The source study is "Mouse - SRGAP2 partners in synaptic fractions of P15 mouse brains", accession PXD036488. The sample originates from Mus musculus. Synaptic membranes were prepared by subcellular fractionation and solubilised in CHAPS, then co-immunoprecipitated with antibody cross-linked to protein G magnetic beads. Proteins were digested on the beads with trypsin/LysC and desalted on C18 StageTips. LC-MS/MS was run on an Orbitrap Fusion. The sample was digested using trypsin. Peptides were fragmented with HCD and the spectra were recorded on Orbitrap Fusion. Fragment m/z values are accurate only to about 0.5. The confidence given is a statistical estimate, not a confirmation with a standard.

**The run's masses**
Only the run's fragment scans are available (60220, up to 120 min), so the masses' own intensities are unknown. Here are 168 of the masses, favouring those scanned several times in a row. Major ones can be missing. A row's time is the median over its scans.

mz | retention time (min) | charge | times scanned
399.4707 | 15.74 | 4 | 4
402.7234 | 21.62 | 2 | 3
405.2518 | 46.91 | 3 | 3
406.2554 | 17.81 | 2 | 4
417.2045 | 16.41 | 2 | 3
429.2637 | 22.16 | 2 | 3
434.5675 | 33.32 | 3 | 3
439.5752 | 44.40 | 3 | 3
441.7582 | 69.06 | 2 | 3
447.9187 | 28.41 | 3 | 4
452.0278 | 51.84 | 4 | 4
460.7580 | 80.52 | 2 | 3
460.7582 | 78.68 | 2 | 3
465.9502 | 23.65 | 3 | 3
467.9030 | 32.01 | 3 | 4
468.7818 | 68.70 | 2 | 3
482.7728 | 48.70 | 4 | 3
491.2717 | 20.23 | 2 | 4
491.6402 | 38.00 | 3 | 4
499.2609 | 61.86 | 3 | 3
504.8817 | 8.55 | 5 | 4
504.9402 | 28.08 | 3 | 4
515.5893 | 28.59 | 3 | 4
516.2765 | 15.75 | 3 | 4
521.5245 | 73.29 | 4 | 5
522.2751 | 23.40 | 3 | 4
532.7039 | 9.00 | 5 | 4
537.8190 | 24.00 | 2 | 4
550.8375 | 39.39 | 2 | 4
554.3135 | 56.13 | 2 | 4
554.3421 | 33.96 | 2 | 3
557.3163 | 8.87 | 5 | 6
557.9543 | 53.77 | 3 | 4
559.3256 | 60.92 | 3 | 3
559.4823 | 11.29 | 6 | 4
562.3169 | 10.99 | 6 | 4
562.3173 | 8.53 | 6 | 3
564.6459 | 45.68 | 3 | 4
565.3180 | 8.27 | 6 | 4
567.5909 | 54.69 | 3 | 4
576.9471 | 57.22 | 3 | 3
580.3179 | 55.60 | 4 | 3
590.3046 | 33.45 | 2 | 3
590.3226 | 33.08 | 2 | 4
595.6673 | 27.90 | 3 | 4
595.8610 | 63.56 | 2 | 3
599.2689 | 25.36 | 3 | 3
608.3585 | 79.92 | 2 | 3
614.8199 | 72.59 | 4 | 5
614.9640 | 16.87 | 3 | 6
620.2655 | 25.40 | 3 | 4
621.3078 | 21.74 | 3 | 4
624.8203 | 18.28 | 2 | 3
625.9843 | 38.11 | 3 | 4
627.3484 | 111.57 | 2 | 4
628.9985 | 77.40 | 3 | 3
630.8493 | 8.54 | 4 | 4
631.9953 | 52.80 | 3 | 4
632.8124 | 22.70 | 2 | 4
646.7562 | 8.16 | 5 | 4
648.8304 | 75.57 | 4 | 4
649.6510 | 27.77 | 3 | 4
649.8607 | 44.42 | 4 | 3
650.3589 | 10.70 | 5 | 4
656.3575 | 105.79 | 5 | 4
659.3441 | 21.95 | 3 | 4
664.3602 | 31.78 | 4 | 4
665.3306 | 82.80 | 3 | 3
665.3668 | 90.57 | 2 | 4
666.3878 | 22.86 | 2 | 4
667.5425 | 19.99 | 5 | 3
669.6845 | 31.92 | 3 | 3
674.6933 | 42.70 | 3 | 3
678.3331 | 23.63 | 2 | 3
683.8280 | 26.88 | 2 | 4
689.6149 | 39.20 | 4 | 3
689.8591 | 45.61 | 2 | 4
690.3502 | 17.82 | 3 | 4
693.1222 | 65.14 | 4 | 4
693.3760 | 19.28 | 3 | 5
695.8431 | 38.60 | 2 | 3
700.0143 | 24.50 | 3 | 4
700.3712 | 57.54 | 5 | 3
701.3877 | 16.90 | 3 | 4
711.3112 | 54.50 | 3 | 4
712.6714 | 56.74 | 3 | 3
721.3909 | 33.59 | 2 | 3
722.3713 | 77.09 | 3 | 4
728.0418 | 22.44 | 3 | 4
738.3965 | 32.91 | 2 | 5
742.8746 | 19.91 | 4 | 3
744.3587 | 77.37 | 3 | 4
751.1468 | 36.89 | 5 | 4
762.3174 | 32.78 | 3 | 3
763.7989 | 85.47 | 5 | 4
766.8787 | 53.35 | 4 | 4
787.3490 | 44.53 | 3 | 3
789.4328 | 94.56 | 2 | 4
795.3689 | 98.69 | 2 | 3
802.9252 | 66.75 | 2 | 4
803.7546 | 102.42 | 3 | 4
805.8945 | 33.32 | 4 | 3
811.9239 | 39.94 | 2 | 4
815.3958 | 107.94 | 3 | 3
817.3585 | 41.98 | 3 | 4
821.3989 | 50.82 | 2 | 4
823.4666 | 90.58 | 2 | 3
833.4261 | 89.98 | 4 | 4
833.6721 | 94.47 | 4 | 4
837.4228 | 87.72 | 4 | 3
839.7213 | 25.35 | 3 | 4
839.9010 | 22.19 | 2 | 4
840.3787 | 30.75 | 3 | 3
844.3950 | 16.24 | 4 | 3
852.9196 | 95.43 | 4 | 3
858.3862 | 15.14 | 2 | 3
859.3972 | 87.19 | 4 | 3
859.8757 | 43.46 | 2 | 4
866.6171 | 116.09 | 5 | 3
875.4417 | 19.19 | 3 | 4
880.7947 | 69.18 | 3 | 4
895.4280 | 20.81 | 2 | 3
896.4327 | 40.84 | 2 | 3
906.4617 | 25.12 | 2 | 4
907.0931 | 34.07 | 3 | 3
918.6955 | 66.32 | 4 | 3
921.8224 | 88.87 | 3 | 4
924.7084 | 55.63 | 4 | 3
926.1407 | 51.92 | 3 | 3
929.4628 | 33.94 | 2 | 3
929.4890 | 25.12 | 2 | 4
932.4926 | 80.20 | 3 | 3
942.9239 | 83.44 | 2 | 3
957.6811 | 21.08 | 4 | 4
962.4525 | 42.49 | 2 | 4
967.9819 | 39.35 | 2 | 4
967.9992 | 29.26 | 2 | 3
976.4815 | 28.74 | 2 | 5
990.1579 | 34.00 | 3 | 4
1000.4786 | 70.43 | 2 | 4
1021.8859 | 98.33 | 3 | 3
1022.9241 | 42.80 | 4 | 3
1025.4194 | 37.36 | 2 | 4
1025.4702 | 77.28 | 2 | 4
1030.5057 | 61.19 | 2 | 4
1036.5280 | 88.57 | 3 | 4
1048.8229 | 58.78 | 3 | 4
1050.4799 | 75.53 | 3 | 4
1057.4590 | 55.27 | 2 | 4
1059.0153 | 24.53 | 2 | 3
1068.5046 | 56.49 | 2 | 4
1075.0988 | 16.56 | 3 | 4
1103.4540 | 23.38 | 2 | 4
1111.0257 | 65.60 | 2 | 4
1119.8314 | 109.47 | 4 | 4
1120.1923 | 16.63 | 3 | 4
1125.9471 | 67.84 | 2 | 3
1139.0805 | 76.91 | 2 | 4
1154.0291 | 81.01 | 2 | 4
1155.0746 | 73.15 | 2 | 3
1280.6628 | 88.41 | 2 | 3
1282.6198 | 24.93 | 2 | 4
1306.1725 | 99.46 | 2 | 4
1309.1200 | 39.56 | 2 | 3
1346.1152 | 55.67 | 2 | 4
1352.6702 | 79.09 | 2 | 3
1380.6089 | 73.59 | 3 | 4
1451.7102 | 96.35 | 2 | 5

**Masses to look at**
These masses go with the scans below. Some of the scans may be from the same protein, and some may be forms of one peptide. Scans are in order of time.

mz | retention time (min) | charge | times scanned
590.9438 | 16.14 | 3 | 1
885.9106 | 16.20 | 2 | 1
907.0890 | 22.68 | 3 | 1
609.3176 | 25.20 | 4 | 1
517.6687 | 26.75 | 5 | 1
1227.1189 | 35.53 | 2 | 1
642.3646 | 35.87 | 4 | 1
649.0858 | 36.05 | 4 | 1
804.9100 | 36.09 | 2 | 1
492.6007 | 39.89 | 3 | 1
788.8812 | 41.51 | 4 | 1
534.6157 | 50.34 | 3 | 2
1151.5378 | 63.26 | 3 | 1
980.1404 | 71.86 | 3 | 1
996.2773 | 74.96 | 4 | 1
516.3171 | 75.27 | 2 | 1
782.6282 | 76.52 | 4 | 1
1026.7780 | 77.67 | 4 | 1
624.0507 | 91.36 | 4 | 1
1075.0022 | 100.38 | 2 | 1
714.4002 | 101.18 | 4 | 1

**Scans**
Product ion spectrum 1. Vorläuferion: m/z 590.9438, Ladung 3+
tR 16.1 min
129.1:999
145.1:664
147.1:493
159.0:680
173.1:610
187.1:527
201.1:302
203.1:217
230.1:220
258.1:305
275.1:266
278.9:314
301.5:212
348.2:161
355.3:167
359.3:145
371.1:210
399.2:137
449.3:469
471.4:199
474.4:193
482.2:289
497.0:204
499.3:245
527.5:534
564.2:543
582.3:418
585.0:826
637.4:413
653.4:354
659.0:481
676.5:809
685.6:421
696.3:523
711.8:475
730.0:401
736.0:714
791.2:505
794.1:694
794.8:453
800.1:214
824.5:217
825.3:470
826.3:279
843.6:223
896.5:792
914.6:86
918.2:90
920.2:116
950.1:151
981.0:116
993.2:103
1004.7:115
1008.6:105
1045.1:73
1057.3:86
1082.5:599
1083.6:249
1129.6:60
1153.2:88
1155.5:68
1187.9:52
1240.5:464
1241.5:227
Top candidate: ATQTESAWAEEYEKK, probability 99%
From: Protein FAM117B (Fam117b, Q3U3E2)
What each peak is: y1-H2O+ = 129.1, prec-H2O+++ = 585.0, y7+ = 896.5, y12++ = 736.0, immonium W = 159.0, a2+ = 145.1, b2+ = 173.1, y8+ = 1082.5, y5+ = 696.3, y1+ = 147.1, y6+ = 825.3, y10+ = 1240.5, y11++ = 685.6, y6+ isotope = 826.3, y2+ = 275.1, y8+ isotope = 1083.6, y10+ isotope = 1241.5, y13++ = 800.1

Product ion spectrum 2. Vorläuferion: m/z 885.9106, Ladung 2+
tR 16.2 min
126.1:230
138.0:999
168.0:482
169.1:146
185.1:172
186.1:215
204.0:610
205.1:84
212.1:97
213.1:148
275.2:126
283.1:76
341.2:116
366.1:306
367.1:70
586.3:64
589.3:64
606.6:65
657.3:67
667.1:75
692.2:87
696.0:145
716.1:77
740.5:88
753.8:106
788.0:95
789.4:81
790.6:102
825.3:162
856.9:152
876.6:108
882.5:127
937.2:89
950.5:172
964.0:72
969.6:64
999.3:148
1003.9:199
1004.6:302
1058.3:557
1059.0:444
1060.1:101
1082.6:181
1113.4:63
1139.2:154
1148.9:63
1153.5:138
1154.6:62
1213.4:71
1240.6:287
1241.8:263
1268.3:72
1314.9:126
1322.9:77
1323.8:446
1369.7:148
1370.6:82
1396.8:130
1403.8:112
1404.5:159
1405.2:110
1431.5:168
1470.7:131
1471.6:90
Same neutral mass as scan 1, in a different charge state and at about the same time. The peaks in common include scan 1's y2+, y6+, y8+ and y10+.
Top candidate: ATQTESAWAEEYEKK, probability 99%
From: Protein FAM117B (Fam117b, Q3U3E2)
What each peak is: y10+ = 1240.6, y8+ = 1082.6, y6+ = 825.3, y11+ = 1369.7, y9+ = 1153.5, y12+ = 1470.7, y2+ = 275.2, y12+ isotope = 1471.6, y11+ isotope = 1370.6, b3-H2O+ = 283.1, y9+ isotope = 1154.6

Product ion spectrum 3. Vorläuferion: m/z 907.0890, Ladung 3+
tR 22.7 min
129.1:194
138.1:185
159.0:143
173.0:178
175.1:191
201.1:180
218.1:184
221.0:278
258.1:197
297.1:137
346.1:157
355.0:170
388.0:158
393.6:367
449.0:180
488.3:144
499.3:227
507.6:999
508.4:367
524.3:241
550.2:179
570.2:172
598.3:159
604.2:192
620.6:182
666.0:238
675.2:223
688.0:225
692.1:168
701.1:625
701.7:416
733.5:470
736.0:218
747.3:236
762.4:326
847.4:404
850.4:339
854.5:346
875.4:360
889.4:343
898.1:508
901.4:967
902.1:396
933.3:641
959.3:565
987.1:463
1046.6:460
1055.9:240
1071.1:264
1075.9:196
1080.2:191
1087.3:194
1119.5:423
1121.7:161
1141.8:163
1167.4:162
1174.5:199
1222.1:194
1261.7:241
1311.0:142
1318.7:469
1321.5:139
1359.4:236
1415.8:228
Top candidate: GRRDGEDLDSQGDGSSQPDTISIASR, probability 90%
From: Triple functional domain protein (Trio, Q0KL02)
What each peak is: b9++ = 507.6, prec-H2O+++ = 901.4, b13++ = 701.1, y9+ = 959.3, y13+ = 1318.7, b19++ = 987.1, b7++ = 393.6, y12+ = 1261.7, b5-H2O+ = 524.3, y7+ = 747.3, y11+ = 1174.5, y1+ = 175.1

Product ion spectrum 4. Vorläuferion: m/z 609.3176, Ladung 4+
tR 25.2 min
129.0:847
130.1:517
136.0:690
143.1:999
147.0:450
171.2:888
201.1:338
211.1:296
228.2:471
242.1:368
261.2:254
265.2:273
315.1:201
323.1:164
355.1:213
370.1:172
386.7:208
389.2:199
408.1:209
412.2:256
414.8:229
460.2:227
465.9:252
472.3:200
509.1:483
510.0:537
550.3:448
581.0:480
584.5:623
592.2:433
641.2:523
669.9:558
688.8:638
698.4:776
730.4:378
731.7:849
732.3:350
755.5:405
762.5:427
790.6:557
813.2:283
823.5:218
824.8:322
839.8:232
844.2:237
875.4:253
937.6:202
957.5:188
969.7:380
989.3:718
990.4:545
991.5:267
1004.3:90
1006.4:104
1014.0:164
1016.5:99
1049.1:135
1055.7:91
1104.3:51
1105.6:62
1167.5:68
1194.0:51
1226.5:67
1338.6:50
Top candidate: GIAPASPM[Oxidation]LGNAGNPNKADIPERK, probability 99%
From: MAP/microtubule affinity-regulating kinase 3 (Mark3, Q03141)
What each peak is: a2+ = 143.1, b2+ = 171.2, y10++ = 584.5, y12++ = 669.9, y1+ = 147.0, y14++ = 762.5, y22+++ = 755.5, y18++ = 969.7, b3+ = 242.1, y4++ = 265.2, b18++ = 839.8, y7++ = 414.8, y10+ = 1167.5, y12+ = 1338.6

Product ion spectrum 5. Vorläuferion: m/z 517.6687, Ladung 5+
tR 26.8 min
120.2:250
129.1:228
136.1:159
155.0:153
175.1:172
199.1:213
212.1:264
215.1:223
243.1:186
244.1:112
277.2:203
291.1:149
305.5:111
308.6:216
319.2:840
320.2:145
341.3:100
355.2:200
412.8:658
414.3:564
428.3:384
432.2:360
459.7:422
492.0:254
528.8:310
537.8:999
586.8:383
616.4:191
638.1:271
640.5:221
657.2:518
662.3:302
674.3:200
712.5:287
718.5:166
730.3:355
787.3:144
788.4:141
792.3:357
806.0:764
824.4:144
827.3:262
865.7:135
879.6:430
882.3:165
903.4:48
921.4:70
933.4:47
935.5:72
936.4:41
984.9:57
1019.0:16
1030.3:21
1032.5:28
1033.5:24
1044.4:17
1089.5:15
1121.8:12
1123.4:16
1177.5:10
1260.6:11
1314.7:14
Top candidate: ARTDHGADIVSRPPHFPGGPSLGSR, probability 99%
From: Microtubule-associated protein (Map4, A0A0G2JG35)
What each peak is: b15+++ = 537.8, y3+ = 319.2, b15++ = 806.0, b8++ = 412.8, y9++ = 414.3, b19+++ = 657.2, b16++ = 879.6, b13+++ = 459.7, b16+++ = 586.8, y4+ = 432.2, y8+ = 730.3, b6+ or b18+++ = 638.1, y9+ = 827.3, b14+++ = 492.0, immonium F = 120.2, b12++ = 640.5, y6++ = 308.6, b7++ = 355.2, y6+ = 616.4, y1+ = 175.1, b21+++ = 718.5, b5++ = 291.1, y16++ or b8+ = 824.4, b19++ = 984.9

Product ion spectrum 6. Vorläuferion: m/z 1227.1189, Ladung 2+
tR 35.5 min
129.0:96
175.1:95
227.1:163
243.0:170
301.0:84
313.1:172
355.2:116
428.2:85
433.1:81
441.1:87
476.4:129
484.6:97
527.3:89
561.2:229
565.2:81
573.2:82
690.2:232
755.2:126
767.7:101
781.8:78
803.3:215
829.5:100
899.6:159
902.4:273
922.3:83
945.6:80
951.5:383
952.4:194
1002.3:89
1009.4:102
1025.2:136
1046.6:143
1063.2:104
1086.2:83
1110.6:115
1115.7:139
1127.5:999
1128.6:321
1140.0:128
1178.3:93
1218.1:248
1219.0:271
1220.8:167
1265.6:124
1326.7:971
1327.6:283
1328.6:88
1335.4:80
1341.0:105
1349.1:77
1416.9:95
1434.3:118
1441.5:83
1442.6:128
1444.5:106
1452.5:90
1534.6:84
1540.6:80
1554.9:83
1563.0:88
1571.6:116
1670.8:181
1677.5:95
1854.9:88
Top candidate: VVNQGTGKDLDPNNVVIEQEER, probability 99%
From: Zinc finger CCHC domain-containing protein 17 (Zcchc17, Q9ESX4)
What each peak is: b11+ = 1127.5, y11+ = 1326.7, b11+ isotope = 1128.6, y11+ isotope = 1327.6, y7+ = 902.4, prec-H2O++ = 1218.1, y5+ = 690.2, y4+ = 561.2, y6+ = 803.3, b3+ = 313.1, y15++ or b9+ = 899.6, b21++ = 1140.0, b11-NH3+ = 1110.6, y1+ = 175.1, b14+ = 1452.5, y16+ = 1854.9, b4+ = 441.1, b15-NH3+ = 1534.6, y3+ = 433.1

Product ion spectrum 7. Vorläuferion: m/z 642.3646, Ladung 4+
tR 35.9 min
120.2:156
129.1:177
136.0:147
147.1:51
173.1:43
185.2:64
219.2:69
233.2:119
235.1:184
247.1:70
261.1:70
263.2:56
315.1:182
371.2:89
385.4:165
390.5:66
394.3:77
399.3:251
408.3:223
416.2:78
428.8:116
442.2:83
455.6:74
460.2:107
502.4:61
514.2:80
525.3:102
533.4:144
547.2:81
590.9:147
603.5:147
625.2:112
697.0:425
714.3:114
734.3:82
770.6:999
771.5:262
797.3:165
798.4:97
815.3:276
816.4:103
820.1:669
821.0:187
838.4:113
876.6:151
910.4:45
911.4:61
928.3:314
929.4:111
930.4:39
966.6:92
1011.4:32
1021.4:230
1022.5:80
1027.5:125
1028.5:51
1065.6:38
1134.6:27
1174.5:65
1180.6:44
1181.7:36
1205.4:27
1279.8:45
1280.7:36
Top candidate: MGMAVLVLIVLSILATEAWRSHR, probability 90%
From: Paired-Ig-like receptor A12 (Pira12, E9Q1Z6)
What each peak is: y13++ = 770.6, y14++ = 820.1, b9+ = 928.3, b8+ = 815.3, b8++ = 408.3, b8-H2O+ = 797.3, y15++ = 876.6, b10+ = 1027.5, y12++ = 714.3, b9+ isotope = 929.4, b8+ isotope = 816.4, b8-H2O+ isotope = 798.4, y5++ = 371.2, y14+++ = 547.2, y13+++ or b10++ = 514.2, b10+ isotope = 1028.5, b9-H2O+ = 910.4, y21-H2O++ = 1180.6

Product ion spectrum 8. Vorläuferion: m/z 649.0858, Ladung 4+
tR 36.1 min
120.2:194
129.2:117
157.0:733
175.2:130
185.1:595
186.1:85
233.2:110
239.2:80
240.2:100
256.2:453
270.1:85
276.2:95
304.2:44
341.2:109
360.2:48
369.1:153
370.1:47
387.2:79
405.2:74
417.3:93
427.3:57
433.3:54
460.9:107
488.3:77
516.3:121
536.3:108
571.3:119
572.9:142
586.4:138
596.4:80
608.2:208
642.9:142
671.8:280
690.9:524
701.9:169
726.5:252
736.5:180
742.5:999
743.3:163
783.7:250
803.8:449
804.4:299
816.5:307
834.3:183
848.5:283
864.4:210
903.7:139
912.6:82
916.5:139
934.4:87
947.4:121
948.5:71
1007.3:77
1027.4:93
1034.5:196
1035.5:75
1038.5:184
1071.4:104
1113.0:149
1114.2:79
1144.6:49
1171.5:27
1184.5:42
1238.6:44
Top candidate: AIAIPDERTPVASTHSISSATTPDR, probability 99%
From: a variant or close relative of MAP/microtubule affinity-regulating kinase 3 (Mark3, Q03141)
What each peak is: y21+++ = 742.5, y1-H2O+ or a2+ = 157.0, b2+ = 185.1, b3+ = 256.2, y23+++ = 803.8, b8-H2O+ = 848.5, y17++ = 864.4, y10+ = 1034.5, y8+ = 834.3, b22+++ or y21-H2O+++ = 736.5, b4+ or y3-H2O+ = 369.1, y21++ = 1113.0, y11++ = 586.4, y1+ = 175.2, y9+ = 947.4, y5-H2O+ = 571.3, a4+ = 341.2, y3+ = 387.2, y4+ = 488.3, y10+ isotope = 1035.5, y9+ isotope = 948.5, y11+ = 1171.5

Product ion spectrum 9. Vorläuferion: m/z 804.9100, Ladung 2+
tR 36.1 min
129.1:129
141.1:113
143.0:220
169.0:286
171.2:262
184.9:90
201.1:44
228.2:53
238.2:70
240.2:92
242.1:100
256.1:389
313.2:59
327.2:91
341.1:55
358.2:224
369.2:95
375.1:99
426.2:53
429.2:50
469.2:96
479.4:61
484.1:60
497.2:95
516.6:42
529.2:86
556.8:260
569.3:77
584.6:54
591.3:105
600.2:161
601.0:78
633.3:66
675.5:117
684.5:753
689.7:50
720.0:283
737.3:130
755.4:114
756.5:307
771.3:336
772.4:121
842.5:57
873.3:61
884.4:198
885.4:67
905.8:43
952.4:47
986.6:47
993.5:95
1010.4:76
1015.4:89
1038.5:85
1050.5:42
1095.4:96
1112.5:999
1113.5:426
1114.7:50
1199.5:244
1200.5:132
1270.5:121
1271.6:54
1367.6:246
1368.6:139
Against scan 4, the neutral mass is about 825.44 Da lighter. The peaks in common include that scan's b2+ and b3+. Shifted by that mass, divided by the ion's charge: scan 4's y18++ to 556.8 (y11++ here).
Top candidate: GIAPASPMLGNAGNPNK, probability 99%
From: MAP/microtubule affinity-regulating kinase 3 (Mark3, Q03141)
What each peak is: y11+ = 1112.5, y14++ = 684.5, y11+ isotope = 1113.5, y8+ = 771.3, y15++ = 720.0, b2+ = 171.2, y11++ = 556.8, y14+ = 1367.6, y12+ = 1199.5, y3+ = 358.2, a2+ = 143.0, y9+ = 884.4, y6+ = 600.2, y14+ isotope = 1368.6, y12+ isotope = 1200.5, y1-H2O+ = 129.1, y8+ isotope = 772.4, y13+ = 1270.5, y14-H2O++ = 675.5, y12-H2O++ = 591.3, b3+ = 242.1, y11-NH3+ = 1095.4, a6+ = 469.2, b6+ = 497.2, y10+ = 1015.4, y5+ = 529.2, y6+ isotope = 601.0, y9+ isotope = 885.4, y3-NH3+ = 341.1, y13+ isotope = 1271.6

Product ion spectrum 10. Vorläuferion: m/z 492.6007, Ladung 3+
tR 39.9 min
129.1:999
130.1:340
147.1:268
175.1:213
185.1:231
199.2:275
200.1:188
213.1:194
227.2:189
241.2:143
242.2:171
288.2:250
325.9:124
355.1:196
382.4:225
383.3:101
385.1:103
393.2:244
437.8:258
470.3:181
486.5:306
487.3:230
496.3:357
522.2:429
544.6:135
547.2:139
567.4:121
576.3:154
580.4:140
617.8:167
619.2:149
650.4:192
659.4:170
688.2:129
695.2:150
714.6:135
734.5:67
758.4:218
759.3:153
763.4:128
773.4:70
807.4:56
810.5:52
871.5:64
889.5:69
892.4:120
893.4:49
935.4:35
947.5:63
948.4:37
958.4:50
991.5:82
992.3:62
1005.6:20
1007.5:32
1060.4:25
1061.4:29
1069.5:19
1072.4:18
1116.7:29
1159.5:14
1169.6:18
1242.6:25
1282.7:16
Top candidate: QENIVELKEAFR, probability 99%
From: Cyclin-dependent kinase-like 5 (Cdkl5, A0A0G2JGW6)
What each peak is: y4+ = 522.2, y8++ = 496.3, prec-H2O+++ = 486.5, y7-H2O++ = 437.8, y3+ = 393.2, y6++ = 382.4, y1+ = 175.1, b3-NH3+ = 355.1, y5+ = 650.4, b6-H2O+ = 695.2, b2-NH3+ = 241.2, y6+ = 763.4, y5++ = 325.9, b5-NH3+ = 567.4, y7+ = 892.4, y8+ = 991.5, y8+ isotope = 992.3, y7+ isotope = 893.4

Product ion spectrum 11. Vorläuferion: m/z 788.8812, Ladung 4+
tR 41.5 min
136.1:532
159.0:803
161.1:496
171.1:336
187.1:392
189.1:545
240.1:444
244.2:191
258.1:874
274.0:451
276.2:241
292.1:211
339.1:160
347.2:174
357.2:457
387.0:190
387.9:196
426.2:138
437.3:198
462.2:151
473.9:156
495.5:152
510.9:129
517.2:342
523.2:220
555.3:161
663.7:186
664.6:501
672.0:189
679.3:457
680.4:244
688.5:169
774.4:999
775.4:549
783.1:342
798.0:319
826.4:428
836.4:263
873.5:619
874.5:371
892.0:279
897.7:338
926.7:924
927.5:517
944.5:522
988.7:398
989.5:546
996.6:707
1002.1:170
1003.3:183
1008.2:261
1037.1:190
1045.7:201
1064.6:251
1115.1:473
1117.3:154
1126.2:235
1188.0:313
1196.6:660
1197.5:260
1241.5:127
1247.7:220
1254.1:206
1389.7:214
Top candidate: STSVSGEIYTLEHNDGSQSDTAVGTVGAGGKK, probability 99%
From: Regulating synaptic membrane exocytosis protein 1 (Rims1, Q99NE5)
What each peak is: y9+ = 774.4, b3-H2O+ or y2-NH3+ = 258.1, y24++ = 1196.6, y10+ = 873.5, y9+ isotope = 775.4, b2+ = 189.1, immonium Y = 136.1, y11+ = 944.5, a2+ = 161.1, y23++ = 1115.1, b4-H2O+ = 357.2, y10+ isotope = 874.5, y6+ = 517.2, y27+++ = 897.7, b2-H2O+ = 171.1, y24+++ = 798.0, y21++ = 1008.2, y22++ = 1064.6, b3+ = 276.2, y14+ = 1247.7, y12++ = 523.2, y28++ = 1389.7, y12+ or b20-H2O++ = 1045.7, y10++ = 437.3, y9++ = 387.9, a4+ = 347.2, y15++ = 688.5, b5+ = 462.2

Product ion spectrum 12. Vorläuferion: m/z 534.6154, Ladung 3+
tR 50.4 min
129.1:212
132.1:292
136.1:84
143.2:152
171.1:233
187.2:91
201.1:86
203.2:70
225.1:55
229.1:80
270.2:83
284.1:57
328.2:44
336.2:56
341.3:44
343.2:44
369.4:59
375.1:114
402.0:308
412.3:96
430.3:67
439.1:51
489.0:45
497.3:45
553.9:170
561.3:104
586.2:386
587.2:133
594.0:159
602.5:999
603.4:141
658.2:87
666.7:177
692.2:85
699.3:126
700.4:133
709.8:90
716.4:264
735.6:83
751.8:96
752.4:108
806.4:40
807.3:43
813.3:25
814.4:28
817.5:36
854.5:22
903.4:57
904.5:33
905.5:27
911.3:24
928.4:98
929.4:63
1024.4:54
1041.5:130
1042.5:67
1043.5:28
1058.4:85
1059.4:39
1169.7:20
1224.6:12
Top candidate: SRMPNLNDLKETAL, probability 99%
From: Cyclin-dependent kinase-like 5 (Cdkl5, A0A0G2JGW6)
What each peak is: b5+ = 586.2, y1+ = 132.1, b5+ isotope = 587.2, b12++ = 700.4, b9+ = 1041.5, b6+ = 699.3, b3+ = 375.1, y5+ = 561.3, b8+ = 928.4, y2+ = 203.2, b9+ isotope = 1042.5, b8+ isotope = 929.4, y8+ = 903.4, y8+ isotope = 904.5, b7+ = 813.3, b8-NH3+ = 911.3, b10+ = 1169.7

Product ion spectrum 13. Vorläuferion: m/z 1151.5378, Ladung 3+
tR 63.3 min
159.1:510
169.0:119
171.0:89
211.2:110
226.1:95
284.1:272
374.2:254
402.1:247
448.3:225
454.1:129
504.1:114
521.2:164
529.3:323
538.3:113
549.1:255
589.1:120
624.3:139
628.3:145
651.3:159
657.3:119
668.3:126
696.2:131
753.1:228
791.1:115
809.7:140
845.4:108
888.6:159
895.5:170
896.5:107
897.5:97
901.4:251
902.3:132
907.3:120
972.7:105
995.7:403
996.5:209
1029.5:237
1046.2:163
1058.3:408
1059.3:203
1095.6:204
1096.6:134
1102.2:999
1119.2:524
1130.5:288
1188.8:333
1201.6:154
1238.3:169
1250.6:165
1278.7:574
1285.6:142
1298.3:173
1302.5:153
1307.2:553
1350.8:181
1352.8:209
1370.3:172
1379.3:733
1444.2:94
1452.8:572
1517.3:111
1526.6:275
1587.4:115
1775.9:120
Top candidate: SGAWFFGSGPQQPSQDGTLSDTATGAGSEVPREK, probability 99%
From: Regulating synaptic membrane exocytosis protein 1 (Rims1, Q99NE5)
What each peak is: y22++ = 1102.2, y28++ = 1379.3, y25++ = 1278.7, y29++ = 1452.8, y26++ = 1307.2, immonium W = 159.1, y4+ = 529.3, y11+ = 1130.5, y30++ = 1526.6, b5+ = 549.1, y8+ = 901.4, b4+ = 402.1, y10+ = 1029.5, b7+ or y15++ = 753.1, y27++ = 1350.8, y26-H2O++ = 1298.3, y28-H2O++ = 1370.3, b12+ = 1250.6, y18++ = 888.6, y12+ = 1201.6, y13+ = 1302.5, y5+ = 628.3, y13-NH3+ = 1285.6, y8+ isotope = 902.3, b6+ = 696.2, a6+ = 668.3, y18+ = 1775.9, y30-H2O++ = 1517.3

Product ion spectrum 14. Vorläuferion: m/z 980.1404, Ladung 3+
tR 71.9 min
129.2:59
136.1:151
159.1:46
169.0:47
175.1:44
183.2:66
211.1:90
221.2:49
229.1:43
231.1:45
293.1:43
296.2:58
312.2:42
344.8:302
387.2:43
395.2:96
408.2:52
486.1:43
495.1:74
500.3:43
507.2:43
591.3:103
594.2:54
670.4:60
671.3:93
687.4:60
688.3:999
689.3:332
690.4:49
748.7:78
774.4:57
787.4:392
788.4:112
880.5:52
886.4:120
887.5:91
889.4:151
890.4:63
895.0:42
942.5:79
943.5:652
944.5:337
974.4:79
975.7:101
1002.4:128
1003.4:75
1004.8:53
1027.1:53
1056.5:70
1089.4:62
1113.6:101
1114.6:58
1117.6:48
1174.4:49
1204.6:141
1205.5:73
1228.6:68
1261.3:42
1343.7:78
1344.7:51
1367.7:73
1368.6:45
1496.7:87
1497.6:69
Top candidate: SQRISDSDISDYEVDDGIGVVPPVGYR, probability 99%
From: Regulating synaptic membrane exocytosis protein 1 (Rims1, Q99NE5)
What each peak is: y6+ = 688.3, y9+ = 943.5, y7+ = 787.4, y9+ isotope = 944.5, y6+ isotope = 689.3, immonium Y = 136.1, b8+ = 889.4, b11+ = 1204.6, b9+ = 1002.4, y8+ = 886.4, y7+ isotope = 788.4, y5+ = 591.3, y11+ = 1113.6, y3+ = 395.2, y6-NH3+ = 671.3, b13+ = 1496.7, y13+ = 1343.7, b9+ isotope = 1003.4, b12+ = 1367.7, b11+ isotope = 1205.5, y10+ = 1056.5, b13+ isotope = 1497.6, y12+ = 1228.6, b8+ isotope = 890.4, b10+ = 1089.4, b6+ = 687.4, y11+ isotope = 1114.6, y5++ = 296.2, b7+ = 774.4, b19++ = 1027.1, y13+ isotope = 1344.7, b22++ = 1174.4, b12+ isotope = 1368.6, y1+ = 175.1

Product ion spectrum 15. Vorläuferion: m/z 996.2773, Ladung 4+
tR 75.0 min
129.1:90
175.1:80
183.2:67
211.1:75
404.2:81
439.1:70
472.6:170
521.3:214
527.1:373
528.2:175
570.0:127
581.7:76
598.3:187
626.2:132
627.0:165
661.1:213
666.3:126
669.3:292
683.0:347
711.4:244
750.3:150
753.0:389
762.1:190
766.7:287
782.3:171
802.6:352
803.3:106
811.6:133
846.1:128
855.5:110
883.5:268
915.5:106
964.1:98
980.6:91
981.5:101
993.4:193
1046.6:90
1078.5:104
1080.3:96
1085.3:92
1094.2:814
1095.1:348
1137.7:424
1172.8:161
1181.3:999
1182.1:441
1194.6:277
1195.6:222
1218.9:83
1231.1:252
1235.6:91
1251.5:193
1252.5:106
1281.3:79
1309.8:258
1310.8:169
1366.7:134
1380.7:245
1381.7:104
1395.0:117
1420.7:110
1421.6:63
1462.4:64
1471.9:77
Top candidate: SSPPRPQPPPPLLGTVSSPSSSPTHLWPSEVIAAPPSAR, probability 99%
From: Protein FAM117B (Fam117b, Q3U3E2)
What each peak is: y23++ = 1181.3, y21++ = 1094.2, y22++ = 1137.7, y5+ = 527.1, b16-H2O++ = 802.6, b13++ = 683.0, y7+ = 669.3, y12+ = 1194.6, y26++ = 1309.8, y24++ = 1231.1, y13+ = 1380.7, b14++ = 711.4, y12+ isotope = 1195.6, b10++ = 521.3, b12+ = 1251.5, b15++ = 762.1, y6+ = 598.3, y5+ isotope = 528.2, y8+ = 782.3, b9++ = 472.6, b7+ = 750.3, y27++ = 1366.7, b16++ = 811.6, b12++ = 626.2, b11++ = 570.0, b27++ = 1395.0, b12+ isotope = 1252.5, y32+++ = 1078.5, y13+ isotope = 1381.7, b20-H2O++ or y29+++ = 981.5, y1+ = 175.1, y25++ = 1281.3, y29-H2O++ = 1462.4

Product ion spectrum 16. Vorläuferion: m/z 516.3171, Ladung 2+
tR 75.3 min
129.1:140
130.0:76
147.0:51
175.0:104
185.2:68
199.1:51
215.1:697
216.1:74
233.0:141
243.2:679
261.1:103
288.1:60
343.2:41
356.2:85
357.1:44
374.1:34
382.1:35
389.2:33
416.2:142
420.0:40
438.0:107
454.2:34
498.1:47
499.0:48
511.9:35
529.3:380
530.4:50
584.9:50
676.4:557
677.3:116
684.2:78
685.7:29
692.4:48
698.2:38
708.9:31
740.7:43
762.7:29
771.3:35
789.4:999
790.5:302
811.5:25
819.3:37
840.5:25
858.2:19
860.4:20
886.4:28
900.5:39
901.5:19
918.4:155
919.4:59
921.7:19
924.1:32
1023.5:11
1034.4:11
Top candidate: LELFLQLR, probability 99%
From: Triple functional domain protein (Trio, Q0KL02)
What each peak is: y6+ = 789.4, a2+ = 215.1, b2+ = 243.2, y5+ = 676.4, y4+ = 529.3, y6+ isotope = 790.5, y7+ = 918.4, y3+ = 416.2, y5+ isotope = 677.3, y1+ = 175.0, b3+ = 356.2, y2+ = 288.1, y7+ isotope = 919.4, y4+ isotope = 530.4, y7-H2O+ = 900.5, b7-NH3+ = 840.5

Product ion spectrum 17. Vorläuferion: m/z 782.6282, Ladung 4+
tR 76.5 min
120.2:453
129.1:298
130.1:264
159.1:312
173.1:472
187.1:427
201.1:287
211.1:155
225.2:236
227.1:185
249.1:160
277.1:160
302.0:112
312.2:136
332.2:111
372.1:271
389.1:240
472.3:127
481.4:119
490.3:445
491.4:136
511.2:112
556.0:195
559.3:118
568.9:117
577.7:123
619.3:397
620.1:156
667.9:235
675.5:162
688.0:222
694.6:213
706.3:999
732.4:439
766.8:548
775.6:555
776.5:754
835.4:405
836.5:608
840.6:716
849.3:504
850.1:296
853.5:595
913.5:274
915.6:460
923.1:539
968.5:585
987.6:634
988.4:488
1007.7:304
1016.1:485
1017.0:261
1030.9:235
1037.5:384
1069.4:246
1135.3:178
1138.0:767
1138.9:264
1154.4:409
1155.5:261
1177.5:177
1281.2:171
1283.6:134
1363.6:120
Top candidate: ALSSQHQARIEIESFFEGEDFSETLTR, probability 99%
From: Endoplasmic reticulum chaperone BiP (Hspa5, P20029)
What each peak is: y6+ = 706.3, b20++ = 1138.0, b15-H2O++ = 840.6, b17++ = 987.6, y7+ = 853.5, y8+ = 968.5, b14++ = 775.6, b14-H2O++ = 766.8, b16++ = 923.1, b15++ = 849.3, b18++ = 1016.1, immonium F = 120.2, y4+ = 490.3, b13++ = 732.4, y10+ = 1154.4, y21+++ or y7-H2O+ = 835.4, y5+ = 619.3, y3-NH3+ = 372.1, y10+ isotope = 1155.5, y3+ = 389.1, b12++ = 667.9, y4+ isotope = 491.4, y11+ = 1283.6, y4-H2O+ = 472.3, y10++ = 577.7

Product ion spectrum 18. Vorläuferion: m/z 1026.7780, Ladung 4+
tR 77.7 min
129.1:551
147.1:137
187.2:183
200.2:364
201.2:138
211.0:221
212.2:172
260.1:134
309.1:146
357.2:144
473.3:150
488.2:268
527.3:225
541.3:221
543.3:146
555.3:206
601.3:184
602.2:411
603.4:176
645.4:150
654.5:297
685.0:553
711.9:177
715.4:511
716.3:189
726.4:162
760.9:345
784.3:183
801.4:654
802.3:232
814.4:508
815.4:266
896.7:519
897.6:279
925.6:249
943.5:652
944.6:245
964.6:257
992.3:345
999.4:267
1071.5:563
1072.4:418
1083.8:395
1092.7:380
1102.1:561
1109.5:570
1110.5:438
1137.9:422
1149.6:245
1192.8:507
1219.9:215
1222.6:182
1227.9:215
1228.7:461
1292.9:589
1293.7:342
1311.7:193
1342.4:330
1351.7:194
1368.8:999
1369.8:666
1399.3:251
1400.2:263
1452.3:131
Top candidate: AKPVFEEPPNPTNVEASLQQMKANDPSLQEVNLNNIK, probability 99%
From: Tropomodulin-2 (Tmod2, Q9JKK7)
What each peak is: y12+ or b25++ = 1368.8, b7+ = 801.4, y8+ = 943.5, y23++ = 1292.9, b10+ = 1109.5, y9+ = 1071.5, y30+++ = 1102.1, y12++ = 685.0, y1-H2O+ = 129.1, y6+ = 715.4, y7+ = 814.4, y21++ = 1192.8, b10+ isotope = 1110.5, y9+ isotope = 1072.4, y19++ = 1092.7, b2+ = 200.2, b14++ = 760.9, y24++ = 1342.4, b12++ = 654.5, y4+ = 488.2, y27+++ = 999.4, y7+ isotope = 815.4, y17++ = 964.6, y25++ = 1399.3, y20++ = 1149.6, y8+ isotope = 944.6, b7+ isotope = 802.3, b10++ = 555.3, y12-NH3+ = 1351.7, y6+ isotope = 716.3, y5+ = 601.3, b7-NH3+ = 784.3, b5+ = 543.3, y3-NH3+ = 357.2, y1+ = 147.1, y2+ = 260.1

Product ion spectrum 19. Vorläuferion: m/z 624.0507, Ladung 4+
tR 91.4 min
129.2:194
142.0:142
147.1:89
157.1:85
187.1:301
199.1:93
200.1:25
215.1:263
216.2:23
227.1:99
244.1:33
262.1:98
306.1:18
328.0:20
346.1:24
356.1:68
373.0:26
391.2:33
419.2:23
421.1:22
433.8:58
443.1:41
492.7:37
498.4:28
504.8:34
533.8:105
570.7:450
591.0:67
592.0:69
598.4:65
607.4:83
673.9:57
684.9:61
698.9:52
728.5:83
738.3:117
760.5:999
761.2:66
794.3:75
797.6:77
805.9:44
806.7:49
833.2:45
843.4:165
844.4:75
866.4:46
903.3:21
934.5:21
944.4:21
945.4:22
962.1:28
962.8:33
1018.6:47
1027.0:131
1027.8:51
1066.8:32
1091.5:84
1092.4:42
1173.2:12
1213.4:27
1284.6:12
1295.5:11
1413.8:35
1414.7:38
Top candidate: LTPEEIERMVNDAEKFAEEDK, probability 99%
From: Endoplasmic reticulum chaperone BiP (Hspa5, P20029)
What each peak is: y19+++ = 760.5, a2+ = 187.1, b2+ = 215.1, y1-H2O+ = 129.2, y17++ = 1027.0, y6+ = 738.3, y9++ = 533.8, y2+ = 262.1, y1+ = 147.1, y18++ = 1091.5, y7++ = 433.8, y7+ = 866.4, y2-H2O+ = 244.1, y3+ = 391.2, y11+ = 1295.5

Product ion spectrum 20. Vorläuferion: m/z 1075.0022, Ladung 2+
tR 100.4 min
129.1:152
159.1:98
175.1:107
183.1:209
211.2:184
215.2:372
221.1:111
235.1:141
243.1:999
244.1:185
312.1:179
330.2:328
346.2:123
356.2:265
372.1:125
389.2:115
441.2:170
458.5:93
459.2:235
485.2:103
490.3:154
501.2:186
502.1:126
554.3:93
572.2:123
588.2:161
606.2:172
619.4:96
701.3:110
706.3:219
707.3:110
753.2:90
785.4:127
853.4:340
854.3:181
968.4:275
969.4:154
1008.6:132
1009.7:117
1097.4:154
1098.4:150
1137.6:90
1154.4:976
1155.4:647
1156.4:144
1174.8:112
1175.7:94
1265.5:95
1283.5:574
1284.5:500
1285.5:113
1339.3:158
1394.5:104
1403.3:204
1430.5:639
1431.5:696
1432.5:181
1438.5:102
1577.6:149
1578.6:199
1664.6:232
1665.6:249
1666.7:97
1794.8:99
Relative to scan 17, this peptide measures about 978.49 Da lighter. The peaks in common include scan 17's y3+, y4+, y5+, y6+, y7+, y8+, y10+ and y11+.
Top candidate: IEIESFFEGEDFSETLTR, probability 99%
From: Endoplasmic reticulum chaperone BiP (Hspa5, P20029)
What each peak is: b2+ = 243.1, y10+ = 1154.4, y12+ isotope = 1431.5, y10+ isotope = 1155.4, y12+ = 1430.5, y11+ = 1283.5, y11+ isotope = 1284.5, a2+ = 215.2, y7+ = 853.4, y8+ = 968.4, b3+ = 356.2, y14+ isotope = 1665.6, y14+ = 1664.6, y6+ = 706.3, y7+ isotope = 854.3, y8+ isotope = 969.4, y4+ = 490.3, y9+ = 1097.4, y13+ = 1577.6, y3-NH3+ = 372.1, b5+ = 572.2, y3+ = 389.2, y6+ isotope = 707.3, b6-H2O+ = 701.3, y1+ = 175.1, b4+ = 485.2, y5+ = 619.4, y11-H2O+ = 1265.5, b5-H2O+ = 554.3

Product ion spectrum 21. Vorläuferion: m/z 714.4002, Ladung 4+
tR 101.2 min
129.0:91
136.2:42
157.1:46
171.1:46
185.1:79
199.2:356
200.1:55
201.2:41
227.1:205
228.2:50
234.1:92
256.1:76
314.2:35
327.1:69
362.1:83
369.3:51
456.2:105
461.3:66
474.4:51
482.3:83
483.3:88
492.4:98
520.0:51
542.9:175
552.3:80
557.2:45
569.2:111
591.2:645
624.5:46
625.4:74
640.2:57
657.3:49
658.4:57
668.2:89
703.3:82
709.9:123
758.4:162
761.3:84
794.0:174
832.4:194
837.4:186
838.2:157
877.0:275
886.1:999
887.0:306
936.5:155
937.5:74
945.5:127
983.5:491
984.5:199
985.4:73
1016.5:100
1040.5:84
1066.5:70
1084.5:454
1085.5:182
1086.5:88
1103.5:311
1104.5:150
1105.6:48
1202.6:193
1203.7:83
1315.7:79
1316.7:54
Top candidate: LLVRPTSSETPSAAELVSAIEELVKSK, probability 99%
From: Triple functional domain protein (Trio, Q0KL02)
What each peak is: y17++ = 886.1, y17+++ or b11++ = 591.2, b9+ = 983.5, b10+ = 1084.5, a2+ = 199.2, y10+ = 1103.5, b2+ = 227.1, b9+ isotope = 984.5, y7+ = 832.4, y11+ = 1202.6, y16++ or b8-NH3+ = 837.4, b10+ isotope = 1085.5, b10++ = 542.9, y15++ = 794.0, y14++ = 758.4, y18++ = 936.5, y10+ isotope = 1104.5, y8+ = 945.5, prec-H2O++++ = 709.9, y9+ = 1016.5, b9++ = 492.4, y2+ = 234.1, y1-H2O+ = 129.0, b15-H2O++ = 761.3, y3+ = 362.1, b4+ = 482.3, y11+ isotope = 1203.7, y6+ = 703.3, y10++ = 552.3, y12+ = 1315.7, b10-H2O+ = 1066.5, y4+ = 461.3, y12++ = 658.4, y12+ isotope = 1316.7

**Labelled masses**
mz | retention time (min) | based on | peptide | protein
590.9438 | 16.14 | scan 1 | ATQTESAWAEEYEKK | Fam117b
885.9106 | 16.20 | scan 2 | ATQTESAWAEEYEKK | Fam117b
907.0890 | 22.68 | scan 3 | GRRDGEDLDSQGDGSSQPDTISIASR | Trio
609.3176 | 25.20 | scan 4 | GIAPASPM[Oxidation]LGNAGNPNKADIPERK | Mark3
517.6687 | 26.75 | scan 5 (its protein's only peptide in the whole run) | ARTDHGADIVSRPPHFPGGPSLGSR | Map4 (rests on one peptide)
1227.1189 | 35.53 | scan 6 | VVNQGTGKDLDPNNVVIEQEER | Zcchc17
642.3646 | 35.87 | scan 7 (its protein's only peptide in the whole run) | MGMAVLVLIVLSILATEAWRSHR | Pira12 (rests on one peptide)
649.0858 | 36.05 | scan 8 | AIAIPDERTPVASTHSISSATTPDR | a variant or close relative of Mark3
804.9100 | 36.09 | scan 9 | GIAPASPMLGNAGNPNK | Mark3
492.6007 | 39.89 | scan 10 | QENIVELKEAFR | Cdkl5
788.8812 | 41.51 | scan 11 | STSVSGEIYTLEHNDGSQSDTAVGTVGAGGKK | Rims1
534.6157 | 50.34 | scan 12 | SRMPNLNDLKETAL | Cdkl5
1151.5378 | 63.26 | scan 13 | SGAWFFGSGPQQPSQDGTLSDTATGAGSEVPREK | Rims1
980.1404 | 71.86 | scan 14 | SQRISDSDISDYEVDDGIGVVPPVGYR | Rims1
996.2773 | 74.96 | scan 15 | SSPPRPQPPPPLLGTVSSPSSSPTHLWPSEVIAAPPSAR | Fam117b
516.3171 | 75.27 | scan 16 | LELFLQLR | Trio
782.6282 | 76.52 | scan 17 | ALSSQHQARIEIESFFEGEDFSETLTR | Hspa5
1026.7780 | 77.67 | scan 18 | AKPVFEEPPNPTNVEASLQQMKANDPSLQEVNLNNIK | Tmod2
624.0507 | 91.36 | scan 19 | LTPEEIERMVNDAEKFAEEDK | Hspa5
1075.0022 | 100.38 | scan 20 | IEIESFFEGEDFSETLTR | Hspa5
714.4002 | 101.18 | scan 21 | LLVRPTSSETPSAAELVSAIEELVKSK | Trio

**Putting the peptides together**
- Scans 1, 2 and 15: 2 peptides of Protein FAM117B (Fam117b, Q3U3E2). These scans cover residues 131-169 and 245-259 of its 584 residues.
- Scans 3, 16 and 21: 3 peptides of Triple functional domain protein (Trio, Q0KL02). These scans cover residues 782-789, 1618-1643 and 1894-1920 of its 3102 residues.
- Scans 4, 8 and 9: 3 peptides of MAP/microtubule affinity-regulating kinase 3 (Mark3, Q03141) or of its close relatives.
- Scans 10 and 12: 2 peptides of Cyclin-dependent kinase-like 5 (Cdkl5, A0A0G2JGW6). These scans cover residues 69-80 and 947-960 of its 960 residues.
- Scans 11, 13 and 14: 3 peptides of Regulating synaptic membrane exocytosis protein 1 (Rims1, Q99NE5). These scans cover residues 198-231, 736-762 and 1169-1200 of its 1463 residues.
- Scans 17, 19 and 20: 3 peptides of Endoplasmic reticulum chaperone BiP (Hspa5, P20029). These scans cover residues 299-325 and 534-554 of its 655 residues.